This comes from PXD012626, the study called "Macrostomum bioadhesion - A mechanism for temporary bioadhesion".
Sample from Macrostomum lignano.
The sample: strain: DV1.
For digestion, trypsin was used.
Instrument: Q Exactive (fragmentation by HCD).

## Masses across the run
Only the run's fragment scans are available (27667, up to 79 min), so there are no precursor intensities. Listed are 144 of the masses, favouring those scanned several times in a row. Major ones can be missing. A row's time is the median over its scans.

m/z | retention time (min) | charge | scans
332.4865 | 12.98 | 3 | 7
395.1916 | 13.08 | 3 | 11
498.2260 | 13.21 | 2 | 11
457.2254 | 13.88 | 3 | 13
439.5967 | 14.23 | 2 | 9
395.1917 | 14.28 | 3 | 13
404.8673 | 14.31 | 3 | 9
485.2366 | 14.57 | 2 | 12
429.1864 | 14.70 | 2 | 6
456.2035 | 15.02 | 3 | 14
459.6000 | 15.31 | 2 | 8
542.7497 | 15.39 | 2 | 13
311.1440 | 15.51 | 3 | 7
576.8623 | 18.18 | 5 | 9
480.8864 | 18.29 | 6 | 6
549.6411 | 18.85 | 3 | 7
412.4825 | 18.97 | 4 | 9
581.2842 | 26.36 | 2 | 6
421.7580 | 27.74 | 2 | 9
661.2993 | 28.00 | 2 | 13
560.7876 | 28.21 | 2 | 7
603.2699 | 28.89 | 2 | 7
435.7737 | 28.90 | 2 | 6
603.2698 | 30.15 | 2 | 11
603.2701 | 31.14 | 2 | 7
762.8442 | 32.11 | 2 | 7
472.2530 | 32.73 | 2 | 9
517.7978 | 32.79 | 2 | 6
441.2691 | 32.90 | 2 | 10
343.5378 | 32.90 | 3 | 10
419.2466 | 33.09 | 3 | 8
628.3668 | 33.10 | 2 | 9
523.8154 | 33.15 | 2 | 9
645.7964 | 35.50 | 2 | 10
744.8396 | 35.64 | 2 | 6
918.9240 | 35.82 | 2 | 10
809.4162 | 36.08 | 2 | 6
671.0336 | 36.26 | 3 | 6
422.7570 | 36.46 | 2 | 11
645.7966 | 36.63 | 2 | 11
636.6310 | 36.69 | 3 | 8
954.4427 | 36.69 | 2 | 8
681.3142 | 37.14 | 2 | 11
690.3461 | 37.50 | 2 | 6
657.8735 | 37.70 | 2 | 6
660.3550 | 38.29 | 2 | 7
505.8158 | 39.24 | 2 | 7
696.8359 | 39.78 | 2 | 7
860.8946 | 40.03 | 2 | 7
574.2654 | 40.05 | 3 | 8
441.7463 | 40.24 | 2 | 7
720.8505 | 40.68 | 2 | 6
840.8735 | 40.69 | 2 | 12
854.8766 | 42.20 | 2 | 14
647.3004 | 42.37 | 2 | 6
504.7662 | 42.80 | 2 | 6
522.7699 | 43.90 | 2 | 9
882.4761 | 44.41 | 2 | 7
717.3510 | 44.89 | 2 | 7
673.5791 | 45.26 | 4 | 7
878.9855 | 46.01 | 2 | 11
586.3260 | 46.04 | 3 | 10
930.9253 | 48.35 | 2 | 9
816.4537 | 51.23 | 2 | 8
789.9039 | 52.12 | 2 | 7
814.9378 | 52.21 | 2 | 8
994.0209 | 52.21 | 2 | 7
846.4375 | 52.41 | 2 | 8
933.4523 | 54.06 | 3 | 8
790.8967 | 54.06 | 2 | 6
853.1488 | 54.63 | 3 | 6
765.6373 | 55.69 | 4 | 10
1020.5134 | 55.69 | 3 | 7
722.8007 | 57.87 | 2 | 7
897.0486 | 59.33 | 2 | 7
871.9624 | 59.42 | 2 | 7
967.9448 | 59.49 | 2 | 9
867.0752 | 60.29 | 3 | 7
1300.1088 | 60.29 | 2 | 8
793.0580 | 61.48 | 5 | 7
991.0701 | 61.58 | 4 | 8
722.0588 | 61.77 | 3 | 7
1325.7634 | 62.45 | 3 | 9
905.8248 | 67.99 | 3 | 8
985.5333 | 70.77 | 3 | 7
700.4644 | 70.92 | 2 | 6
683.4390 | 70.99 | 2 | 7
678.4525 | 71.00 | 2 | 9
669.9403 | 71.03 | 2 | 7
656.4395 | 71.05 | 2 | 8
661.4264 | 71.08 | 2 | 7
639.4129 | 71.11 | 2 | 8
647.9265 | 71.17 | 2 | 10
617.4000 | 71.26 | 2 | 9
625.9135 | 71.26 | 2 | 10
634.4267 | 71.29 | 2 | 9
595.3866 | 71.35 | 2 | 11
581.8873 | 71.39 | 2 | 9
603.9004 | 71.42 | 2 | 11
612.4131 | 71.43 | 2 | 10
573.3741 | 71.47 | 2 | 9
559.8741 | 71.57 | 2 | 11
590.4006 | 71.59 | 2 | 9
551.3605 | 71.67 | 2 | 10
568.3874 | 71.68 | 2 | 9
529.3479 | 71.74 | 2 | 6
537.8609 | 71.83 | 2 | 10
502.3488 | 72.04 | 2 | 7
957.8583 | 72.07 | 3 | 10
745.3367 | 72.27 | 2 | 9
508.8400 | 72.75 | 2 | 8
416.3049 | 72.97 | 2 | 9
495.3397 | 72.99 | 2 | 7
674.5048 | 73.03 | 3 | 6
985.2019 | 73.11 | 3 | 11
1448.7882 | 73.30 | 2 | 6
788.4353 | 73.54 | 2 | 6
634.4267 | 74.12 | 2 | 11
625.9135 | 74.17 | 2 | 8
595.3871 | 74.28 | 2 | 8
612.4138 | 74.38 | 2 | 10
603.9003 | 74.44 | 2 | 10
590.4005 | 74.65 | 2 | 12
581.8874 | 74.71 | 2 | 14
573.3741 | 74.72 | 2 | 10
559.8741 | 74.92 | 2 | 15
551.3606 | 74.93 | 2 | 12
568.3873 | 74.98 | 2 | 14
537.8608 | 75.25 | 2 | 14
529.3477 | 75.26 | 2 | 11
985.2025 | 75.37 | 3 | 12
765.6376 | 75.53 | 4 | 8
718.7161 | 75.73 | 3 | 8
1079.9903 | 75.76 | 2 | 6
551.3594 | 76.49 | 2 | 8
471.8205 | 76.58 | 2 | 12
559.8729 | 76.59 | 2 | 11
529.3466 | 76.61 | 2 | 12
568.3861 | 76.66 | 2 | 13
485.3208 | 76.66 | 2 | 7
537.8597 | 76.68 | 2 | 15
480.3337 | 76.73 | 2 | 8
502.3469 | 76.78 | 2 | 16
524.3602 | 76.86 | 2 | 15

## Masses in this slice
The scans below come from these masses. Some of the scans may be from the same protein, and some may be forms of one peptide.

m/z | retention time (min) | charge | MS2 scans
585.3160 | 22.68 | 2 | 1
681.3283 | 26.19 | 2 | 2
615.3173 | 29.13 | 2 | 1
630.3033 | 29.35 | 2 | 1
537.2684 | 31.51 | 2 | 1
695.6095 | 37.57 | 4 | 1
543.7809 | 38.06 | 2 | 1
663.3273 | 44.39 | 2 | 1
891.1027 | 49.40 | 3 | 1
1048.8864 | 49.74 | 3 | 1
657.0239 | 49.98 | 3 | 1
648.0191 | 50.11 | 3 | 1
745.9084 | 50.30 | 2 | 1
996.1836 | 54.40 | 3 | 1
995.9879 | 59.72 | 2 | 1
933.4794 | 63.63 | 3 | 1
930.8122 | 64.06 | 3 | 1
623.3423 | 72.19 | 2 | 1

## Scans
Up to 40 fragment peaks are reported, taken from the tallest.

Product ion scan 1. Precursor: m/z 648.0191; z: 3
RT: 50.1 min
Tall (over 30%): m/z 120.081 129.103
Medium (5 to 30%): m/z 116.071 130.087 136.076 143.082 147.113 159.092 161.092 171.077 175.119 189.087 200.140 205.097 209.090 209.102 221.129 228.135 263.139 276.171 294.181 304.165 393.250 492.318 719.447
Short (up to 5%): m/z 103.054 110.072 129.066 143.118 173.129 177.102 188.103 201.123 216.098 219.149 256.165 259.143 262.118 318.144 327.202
Fragment matches: 147.113: y1 +K, 294.181: y2 +F, 393.250: y3 +V, 492.318: y4 +V, 719.447: y6 +NI, 216.098: b2 +NT, 129.103: y1-H2O, 130.087: y1-NH3, 276.171: y2-H2O, 188.103: a2, 304.165: int FGV, 327.202: int NIV, 120.081: Imm-F
Rank 1: NTFGVFKSDNLNIVVFK [0.90]
Protein: ATP-dependent DNA helicase (A0A1I8H8S6)

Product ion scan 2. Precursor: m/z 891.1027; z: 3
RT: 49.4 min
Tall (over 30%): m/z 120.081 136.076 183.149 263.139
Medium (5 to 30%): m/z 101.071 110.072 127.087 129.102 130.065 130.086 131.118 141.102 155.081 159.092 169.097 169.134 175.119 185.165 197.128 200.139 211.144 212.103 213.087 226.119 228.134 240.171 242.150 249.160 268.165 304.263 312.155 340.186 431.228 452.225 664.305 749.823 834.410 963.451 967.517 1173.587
Fragment matches: 175.119: y1 +R, 452.225: y3 +YN, 664.305: y5 +PD, 834.410: y7 +GL, 963.451: y8 +E, 1173.587: y10 +PI, 249.160: a2, 228.134: int VAG, 268.165: int GPI, 340.186: int PIE, 120.081: Imm-F, 136.076: Imm-Y
Rank 1: YIYDRC[Carbamidomethyl]PVVAGFGPIEGLPDYNR [0.90]
Protein: Mitochondrial processing peptidase beta subunit (A0A1I8IPP0)

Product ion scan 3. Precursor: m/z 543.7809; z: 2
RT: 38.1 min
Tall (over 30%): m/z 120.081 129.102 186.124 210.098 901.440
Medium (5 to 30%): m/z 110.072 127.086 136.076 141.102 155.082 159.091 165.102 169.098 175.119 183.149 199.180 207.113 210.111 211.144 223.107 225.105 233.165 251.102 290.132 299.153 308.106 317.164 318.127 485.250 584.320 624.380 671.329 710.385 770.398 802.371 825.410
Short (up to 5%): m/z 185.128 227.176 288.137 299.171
Fragment matches: 584.320: y4, 770.398: y5 +W, 901.440: y6 +M, 186.124: b2 +GK, 317.164: b3 +M, 169.098: b2-NH3, 299.153: b3-H2O, 290.132: int MW-CO, 318.127: int MW, 120.081: Imm-F, 136.076: Imm-Y, 159.091: Imm-W
Rank 1: GKMWFYRV [0.85]
Protein: Mitochondrial processing peptidase beta subunit (A0A1I8IPP0)

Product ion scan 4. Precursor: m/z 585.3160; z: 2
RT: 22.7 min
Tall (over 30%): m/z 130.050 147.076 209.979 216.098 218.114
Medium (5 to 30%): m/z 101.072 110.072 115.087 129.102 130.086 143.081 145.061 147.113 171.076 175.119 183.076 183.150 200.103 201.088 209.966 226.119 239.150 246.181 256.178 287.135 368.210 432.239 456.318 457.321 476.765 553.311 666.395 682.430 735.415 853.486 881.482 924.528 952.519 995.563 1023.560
Fragment matches: 147.076: y1 +Q, 218.114: y2 +A, 256.178: b2 +VR, 553.311: b5 +PAE, 666.395: b6 +L, 881.482: b8 +SQ, 952.519: b9 +A, 476.765: b9(2+), 1023.560: b10 +A, 130.050: y1-NH3, 200.103: y2-H2O, 201.088: y2-NH3, 239.150: b2-NH3, 735.415: b7-H2O, 368.210: b7-H2O(2+), 432.239: b8-H2O(2+), 853.486: a8, 924.528: a9, 995.563: a10, 115.087: int AA-CO, 143.081: int AA, 216.098: int SQ, 287.135: int SQA, 101.072: Imm-Q
Rank 1: VRPAELSQAAQ [0.99]
Protein: Mitochondrial processing peptidase beta subunit (A0A1I8IPP0)

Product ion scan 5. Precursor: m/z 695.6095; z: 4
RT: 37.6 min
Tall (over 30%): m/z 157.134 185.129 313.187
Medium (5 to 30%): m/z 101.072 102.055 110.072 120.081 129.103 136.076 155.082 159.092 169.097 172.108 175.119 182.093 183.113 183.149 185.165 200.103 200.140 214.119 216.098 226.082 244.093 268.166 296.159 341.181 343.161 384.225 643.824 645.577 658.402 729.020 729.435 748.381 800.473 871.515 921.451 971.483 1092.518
Fragment matches: 175.119: y1 +R, 658.402: y5, 729.435: y6 +A, 800.473: y7 +A, 871.515: y8 +A, 748.381: y13(2+), 921.451: y16(2+) +C[Carbamidomethyl]SV, 1092.518: y19(2+) +NEV, 185.129: b2 +AI, 313.187: b3 +Q, 384.225: b4 +A, 200.140: y3-NH3(2+), 296.159: b3-NH3, 157.134: a2, 172.108: int QA-CO, 200.103: int QA, 214.119: int VN, 216.098: int NE-CO, 226.082: int NE-H2O, 244.093: int NE, 343.161: int VNE, 101.072: Imm-Q, 102.055: Imm-E, 110.072: Imm-H
Rank 1: AIQAIVNEVC[Carbamidomethyl]SVHKDEDAAAQNIKR [0.90]
Protein: ATP-dependent DNA helicase (A0A1I8H8S6)

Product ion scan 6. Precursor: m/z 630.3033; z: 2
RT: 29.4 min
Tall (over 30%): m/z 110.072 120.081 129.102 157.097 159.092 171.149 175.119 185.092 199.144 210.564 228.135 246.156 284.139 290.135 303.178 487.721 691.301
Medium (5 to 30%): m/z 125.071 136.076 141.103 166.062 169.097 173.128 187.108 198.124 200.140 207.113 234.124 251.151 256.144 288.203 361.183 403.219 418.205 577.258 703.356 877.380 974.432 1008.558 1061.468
Fragment matches: 175.119: y1 +R, 246.156: y2 +A, 361.183: y3 +D, 577.258: y5 +SE, 691.301: y6 +N, 877.380: y7 +W, 974.432: y8 +P, 487.721: y8(2+), 1061.468: y9 +S, 199.144: b2 +VV, 171.149: a2, 159.092: Imm-W
Rank 1: VVSPWNSEDAR [0.99]
Protein: ATP-dependent DNA helicase (A0A1I8H8S6)

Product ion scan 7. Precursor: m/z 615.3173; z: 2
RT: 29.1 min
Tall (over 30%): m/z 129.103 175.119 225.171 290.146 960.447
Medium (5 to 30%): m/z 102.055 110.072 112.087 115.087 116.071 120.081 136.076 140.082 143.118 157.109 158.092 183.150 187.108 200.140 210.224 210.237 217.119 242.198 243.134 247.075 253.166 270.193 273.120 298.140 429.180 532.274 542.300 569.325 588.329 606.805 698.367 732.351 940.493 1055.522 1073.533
Fragment matches: 175.119: y1 +R, 290.146: y2 +D, 532.274: y4 +LE, 732.351: y6 +AE, 960.447: y8 +PM, 1073.533: y9 +I, 270.193: b2 +RI, 569.325: b5 +PMA, 698.367: b6 +E, 940.493: b8 +LE, 1055.522: b9 +D, 157.109: y1-H2O, 158.092: y1-NH3, 273.120: y2-NH3, 253.166: b2-NH3, 242.198: a2, 606.805: prec-NH3(2+), 243.134: int EL, 429.180: int PMAE, 102.055: Imm-E, 112.087: Imm-R-NH3
Rank 1: RIPMAELEDR [0.99]
Protein: Mitochondrial processing peptidase beta subunit (A0A1I8IPP0)

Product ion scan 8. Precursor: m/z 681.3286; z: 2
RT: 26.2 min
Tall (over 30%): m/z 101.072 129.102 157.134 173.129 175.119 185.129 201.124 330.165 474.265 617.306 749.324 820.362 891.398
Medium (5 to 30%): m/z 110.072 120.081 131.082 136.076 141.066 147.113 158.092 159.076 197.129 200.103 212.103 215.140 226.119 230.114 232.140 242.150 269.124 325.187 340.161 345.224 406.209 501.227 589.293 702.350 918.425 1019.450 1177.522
Fragment matches: 175.119: y1 +R, 232.140: y2 +G, 345.224: y3 +L, 474.265: y4 +E, 589.293: y5 +D, 749.324: y6 +C[Carbamidomethyl], 820.362: y7 +A, 891.398: y8 +A, 1019.450: y9 +Q, 1177.522: y11 +GT, 185.129: b2 +LA, 242.150: b3 +G, 158.092: y1-NH3, 501.227: y9-H2O(2+), 325.187: b4-H2O, 157.134: a2, 131.082: int GT-CO, 141.066: int GT-H2O, 159.076: int GT, 200.103: int QA, 212.103: int TQ-H2O, 230.114: int TQ, 101.072: Imm-Q
Rank 1: LAGTQAAC[Carbamidomethyl]DELGR [0.99]
Protein: Mitochondrial processing peptidase beta subunit (A0A1I8IPP0)

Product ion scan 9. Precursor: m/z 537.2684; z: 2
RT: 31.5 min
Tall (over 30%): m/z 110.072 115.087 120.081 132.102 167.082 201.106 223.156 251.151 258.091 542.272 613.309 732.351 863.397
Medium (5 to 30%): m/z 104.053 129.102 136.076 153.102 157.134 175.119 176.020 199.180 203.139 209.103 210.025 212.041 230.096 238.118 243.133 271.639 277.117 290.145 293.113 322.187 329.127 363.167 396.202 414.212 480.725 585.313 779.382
Compared with scan 7, the neutral mass is about 156.10 Da lighter. The peaks in common include that scan's y1, y2 and y6.
Fragment matches: 175.119: y1 +R, 290.145: y2 +D, 732.351: y6, 863.397: y7 +M, 480.725: y8(2+) +P, 104.053: Imm-M
Rank 1: IPMAELEDR [0.99]
Protein: Mitochondrial processing peptidase beta subunit (A0A1I8IPP0)

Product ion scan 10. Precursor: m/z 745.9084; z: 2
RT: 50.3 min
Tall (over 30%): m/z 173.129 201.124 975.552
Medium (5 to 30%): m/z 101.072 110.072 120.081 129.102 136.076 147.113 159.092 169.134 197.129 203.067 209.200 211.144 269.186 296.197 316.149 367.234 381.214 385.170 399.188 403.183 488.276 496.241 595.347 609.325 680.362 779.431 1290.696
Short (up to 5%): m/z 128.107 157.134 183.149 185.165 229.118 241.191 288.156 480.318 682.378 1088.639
Fragment matches: 147.113: y1 +K, 381.214: y3 +SF, 496.241: y4 +D, 609.325: y5 +I, 680.362: y6 +A, 779.431: y7 +V, 975.552: y9 +PV, 488.276: y9(2+), 1088.639: y10 +L, 1290.696: y12 +SD, 201.124: b2 +TV, 288.156: b3 +S, 403.183: b4 +D, 129.102: y1-H2O, 385.170: b4-H2O, 173.129: a2, 169.134: int PV-CO, 183.149: int LP-CO, 197.129: int PV, 203.067: int SD, 211.144: int LP, 229.118: int DL, 296.197: int PVV, 316.149: int SDL, 367.234: int PVVA, 480.318: int PVVAI, 595.347: int PVVAID, 120.081: Imm-F
Rank 1: TVSDLPVVAIDSFK [0.99]
Protein: Thioredoxin domain-containing protein (A0A1I8FUX5)

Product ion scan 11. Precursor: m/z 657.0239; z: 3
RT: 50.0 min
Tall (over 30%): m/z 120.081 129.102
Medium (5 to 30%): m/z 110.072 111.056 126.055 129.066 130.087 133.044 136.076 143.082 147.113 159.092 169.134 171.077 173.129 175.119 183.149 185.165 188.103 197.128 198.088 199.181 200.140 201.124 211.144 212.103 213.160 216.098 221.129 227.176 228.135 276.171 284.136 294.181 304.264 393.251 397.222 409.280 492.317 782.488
Fragment matches: 147.113: y1 +K, 294.181: y2 +F, 393.251: y3 +V, 197.128: y3(2+), 492.317: y4 +V, 216.098: b2 +NT, 129.102: y1-H2O, 130.087: y1-NH3, 276.171: y2-H2O, 198.088: b2-H2O, 188.103: a2, 120.081: Imm-F
Rank 1: NTFGVFKNDNLNIVVFK [0.90]
Protein: a variant or close relative of ATP-dependent DNA helicase (A0A1I8H8S6)

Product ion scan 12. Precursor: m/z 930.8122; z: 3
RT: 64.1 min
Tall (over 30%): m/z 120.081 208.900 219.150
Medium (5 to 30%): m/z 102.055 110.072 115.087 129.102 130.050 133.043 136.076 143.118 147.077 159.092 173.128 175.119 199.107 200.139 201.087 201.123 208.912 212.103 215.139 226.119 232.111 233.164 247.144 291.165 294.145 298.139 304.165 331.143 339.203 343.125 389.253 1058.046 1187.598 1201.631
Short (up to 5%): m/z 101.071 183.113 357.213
Fragment matches: 175.119: y1 +R, 1058.046: y19(2+), 1187.598: y21(2+) +C[Carbamidomethyl]V, 247.144: b2 +FV, 304.165: b3 +G, 219.150: a2, 200.139: int AK, 201.087: int EA, 331.143: int GLC[Carbamidomethyl], 101.071: Imm-Q, 102.055: Imm-E, 120.081: Imm-F, 133.043: Imm-C(cam)
Rank 1: FVGLC[Carbamidomethyl]VEAAAELAKEGIQC[Carbamidomethyl]EVLN[Deamidated]LR [0.20]; or FVGLC[Carbamidomethyl]VEAAAELAKEGIQ[Deamidated]C[Carbamidomethyl]EVLNLR [0.10]; or FVGLC[Carbamidomethyl]VEAAAELAKEGIQC[Carbamidomethyl]EVLNLR isolated at M+1 [0.05]
The 1 Da shift has two readings: isotope or deamidation.
Protein: ATP-dependent DNA helicase (A0A1I8H8S6), if the peptide is right

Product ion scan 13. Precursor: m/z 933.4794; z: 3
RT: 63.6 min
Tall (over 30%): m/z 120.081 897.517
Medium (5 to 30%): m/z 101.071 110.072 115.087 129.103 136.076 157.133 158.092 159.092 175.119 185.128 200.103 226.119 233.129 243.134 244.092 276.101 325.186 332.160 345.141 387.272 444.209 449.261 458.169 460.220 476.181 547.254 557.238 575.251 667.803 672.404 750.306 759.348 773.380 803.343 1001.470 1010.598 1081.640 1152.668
Fragment matches: 175.119: y1 +R, 387.272: y3 +IV, 672.404: y6 +VAD, 897.517: y8 +PQ, 449.261: y8(2+), 1010.598: y9 +L, 1081.640: y10 +A, 1152.668: y11 +A, 476.181: b5, 575.251: b6 +V, 803.343: b8 +PM, 158.092: y1-NH3, 458.169: b5-H2O, 557.238: b6-H2O, 547.254: a6, 157.133: int AL-CO, 185.128: int AL, 200.103: int AQ, 226.119: int PQ, 243.134: int LE, 244.092: int GAD, 325.186: int PQV, 332.160: int PYA, 345.141: int TGAD, 460.220: int PYAQ, 101.071: Imm-Q, 136.076: Imm-Y
Rank 1: MTGADVPMPYAQALEAAALPQVADIVR [0.90]
Protein: ATP-dependent DNA helicase (A0A1I8H8S6)

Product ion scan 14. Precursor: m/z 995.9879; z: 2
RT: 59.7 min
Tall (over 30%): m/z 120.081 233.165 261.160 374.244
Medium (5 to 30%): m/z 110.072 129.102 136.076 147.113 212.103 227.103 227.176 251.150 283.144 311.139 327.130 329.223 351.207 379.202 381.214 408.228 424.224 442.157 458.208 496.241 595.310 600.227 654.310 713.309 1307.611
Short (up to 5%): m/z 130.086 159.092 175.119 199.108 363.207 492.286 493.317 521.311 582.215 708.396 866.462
Fragment matches: 147.113: y1 +K, 381.214: y3 +SF, 496.241: y4 +D, 595.310: y5 +V, 708.396: y6 +I, 866.462: y8 +SA, 1307.611: y12, 654.310: y12(2+), 261.160: b2 +FI, 374.244: b3 +L, 521.311: b4 +F, 129.102: y1-H2O, 130.086: y1-NH3, 363.207: y3-H2O, 233.165: a2, 493.317: a4, 212.103: int PN, 227.176: int IL, 283.144: int FY-CO, 311.139: int FY, 327.130: int PND, 424.224: int LFY, 442.157: int PNDD, 600.227: int PNDDSA, 120.081: Imm-F, 136.076: Imm-Y
Rank 1: FILFYPNDDSAIVDSFK [0.90]
Protein: Thioredoxin domain-containing protein (A0A1I8FUX5)

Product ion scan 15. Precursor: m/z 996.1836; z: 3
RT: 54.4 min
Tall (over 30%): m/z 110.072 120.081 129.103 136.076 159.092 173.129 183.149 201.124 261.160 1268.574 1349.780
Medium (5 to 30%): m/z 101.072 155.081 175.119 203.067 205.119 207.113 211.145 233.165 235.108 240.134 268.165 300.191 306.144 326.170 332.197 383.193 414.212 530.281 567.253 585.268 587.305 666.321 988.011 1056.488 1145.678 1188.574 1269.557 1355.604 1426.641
Fragment matches: 205.119: y2 +SV, 530.281: y5 +PID, 587.305: y6 +G, 1349.780: y13, 201.124: b2 +TV, 300.191: b3 +V, 1188.574: b11, 173.129: a2, 268.165: int LGP, 306.144: int AAY, 326.170: int PID, 383.193: int GPID, 414.212: int YLH, 101.072: Imm-Q, 110.072: Imm-H, 136.076: Imm-Y
Rank 1: TVVMDYLHSAAYQGTPLSRPVLGPIDSV [0.90]
Protein: Mitochondrial processing peptidase beta subunit (A0A1I8IPP0)

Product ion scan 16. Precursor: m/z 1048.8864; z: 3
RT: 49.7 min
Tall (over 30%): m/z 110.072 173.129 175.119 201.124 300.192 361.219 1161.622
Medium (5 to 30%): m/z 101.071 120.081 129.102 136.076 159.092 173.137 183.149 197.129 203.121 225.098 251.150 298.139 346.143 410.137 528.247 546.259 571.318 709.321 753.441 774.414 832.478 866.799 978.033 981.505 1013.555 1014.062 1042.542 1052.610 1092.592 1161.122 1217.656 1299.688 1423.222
Fragment matches: 175.119: y1 +R, 361.219: y3 +SV, 1052.610: y10, 753.441: y14(2+), 832.478: y16(2+) +GT, 978.033: y18(2+) +YQ, 1013.555: y19(2+) +A, 1092.592: y21(2+) +SA, 1161.122: y22(2+) +H, 1217.656: y23(2+) +L, 981.505: y27(3+), 201.124: b2 +TV, 300.192: b3 +V, 546.259: b5 +MD, 709.321: b6 +Y, 571.318: y5-H2O, 528.247: b5-H2O, 173.129: a2, 1042.542: prec-NH3(3+), 197.129: int PV, 225.098: int HS, 251.150: int LH, 346.143: int VMD, 410.137: int MDY, 101.071: Imm-Q, 110.072: Imm-H, 136.076: Imm-Y, 1014.062: y19(2+) 13C, 1161.622: y22(2+) 13C
Rank 1: TVVMDYLHSAAYQGTPLSRPVLGPIDSVR isolated at M+2 [0.90]
Protein: Mitochondrial processing peptidase beta subunit (A0A1I8IPP0)

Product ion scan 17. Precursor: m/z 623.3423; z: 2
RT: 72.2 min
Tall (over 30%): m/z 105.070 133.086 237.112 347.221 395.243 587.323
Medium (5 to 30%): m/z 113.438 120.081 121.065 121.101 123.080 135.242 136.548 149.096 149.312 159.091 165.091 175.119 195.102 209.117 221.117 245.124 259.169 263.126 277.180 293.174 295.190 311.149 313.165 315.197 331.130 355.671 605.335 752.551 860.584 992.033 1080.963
Fragment matches: no ion series assigned
Rank 1: no reliable match

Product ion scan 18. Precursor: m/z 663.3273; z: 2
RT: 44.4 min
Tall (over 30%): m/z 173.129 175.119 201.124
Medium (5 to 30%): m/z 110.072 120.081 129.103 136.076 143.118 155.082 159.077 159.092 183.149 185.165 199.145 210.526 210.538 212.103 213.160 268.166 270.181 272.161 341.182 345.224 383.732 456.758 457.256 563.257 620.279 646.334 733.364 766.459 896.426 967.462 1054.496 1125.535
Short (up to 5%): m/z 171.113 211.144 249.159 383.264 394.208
Fragment matches: 175.119: y1 +R, 563.257: y4 +SWD, 620.279: y5 +G, 733.364: y6 +I, 896.426: y7 +Y, 967.462: y8 +A, 1054.496: y9 +S, 1125.535: y10 +A, 201.124: b2 +SL, 272.161: b3 +A, 341.182: b4-H2O, 173.129: a2, 143.118: int IG-CO, 159.077: int AS, 171.113: int IG, 136.076: Imm-Y, 159.092: Imm-W
Rank 1: SLASAYIGSWDR [0.99]
Protein: Mitochondrial processing peptidase beta subunit (A0A1I8IPP0)

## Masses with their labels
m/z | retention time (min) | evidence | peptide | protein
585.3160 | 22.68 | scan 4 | VRPAELSQAAQ | Mitochondrial processing peptidase beta subunit (A0A1I8IPP0)
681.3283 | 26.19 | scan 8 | LAGTQAAC[Carbamidomethyl]DELGR | Mitochondrial processing peptidase beta subunit (A0A1I8IPP0)
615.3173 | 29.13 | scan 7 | RIPMAELEDR | Mitochondrial processing peptidase beta subunit (A0A1I8IPP0)
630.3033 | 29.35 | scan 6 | VVSPWNSEDAR | ATP-dependent DNA helicase (A0A1I8H8S6)
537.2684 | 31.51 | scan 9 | IPMAELEDR | Mitochondrial processing peptidase beta subunit (A0A1I8IPP0)
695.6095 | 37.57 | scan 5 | AIQAIVNEVC[Carbamidomethyl]SVHKDEDAAAQNIKR | ATP-dependent DNA helicase (A0A1I8H8S6)
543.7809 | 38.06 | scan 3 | GKMWFYRV | Mitochondrial processing peptidase beta subunit (A0A1I8IPP0)
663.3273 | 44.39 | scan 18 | SLASAYIGSWDR | Mitochondrial processing peptidase beta subunit (A0A1I8IPP0)
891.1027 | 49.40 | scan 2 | YIYDRC[Carbamidomethyl]PVVAGFGPIEGLPDYNR | Mitochondrial processing peptidase beta subunit (A0A1I8IPP0)
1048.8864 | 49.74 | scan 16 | TVVMDYLHSAAYQGTPLSRPVLGPIDSVR isolated at M+2 | Mitochondrial processing peptidase beta subunit (A0A1I8IPP0)
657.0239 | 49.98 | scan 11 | NTFGVFKNDNLNIVVFK | a variant or close relative of ATP-dependent DNA helicase (A0A1I8H8S6)
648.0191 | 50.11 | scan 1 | NTFGVFKSDNLNIVVFK | ATP-dependent DNA helicase (A0A1I8H8S6)
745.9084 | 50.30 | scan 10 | TVSDLPVVAIDSFK | Thioredoxin domain-containing protein (A0A1I8FUX5)
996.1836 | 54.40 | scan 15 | TVVMDYLHSAAYQGTPLSRPVLGPIDSV | Mitochondrial processing peptidase beta subunit (A0A1I8IPP0)
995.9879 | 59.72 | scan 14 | FILFYPNDDSAIVDSFK | Thioredoxin domain-containing protein (A0A1I8FUX5)
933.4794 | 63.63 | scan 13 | MTGADVPMPYAQALEAAALPQVADIVR | ATP-dependent DNA helicase (A0A1I8H8S6)
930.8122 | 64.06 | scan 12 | FVGLC[Carbamidomethyl]VEAAAELAKEGIQC[Carbamidomethyl]EVLN[Deamidated]LR (only a guess) | ATP-dependent DNA helicase (A0A1I8H8S6), if the peptide is right
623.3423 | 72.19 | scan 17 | not assigned | -

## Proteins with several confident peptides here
- Scans 1, 5, 6, 11 and 13: 5 peptides of ATP-dependent DNA helicase (A0A1I8H8S6) or of its close relatives. Scan 12 may belong here too.
- Scans 2, 3, 4, 7, 8, 9, 15, 16 and 18: 9 peptides of Mitochondrial processing peptidase beta subunit (A0A1I8IPP0). These scans cover residues 183-211, 306-317, 406-418, 426-435, 439-449, 451-473 and 476-483 of its 483 residues.
- Scans 10 and 14: 2 peptides of Thioredoxin domain-containing protein (A0A1I8FUX5). These scans cover residues 251-267 and 301-314 of its 438 residues.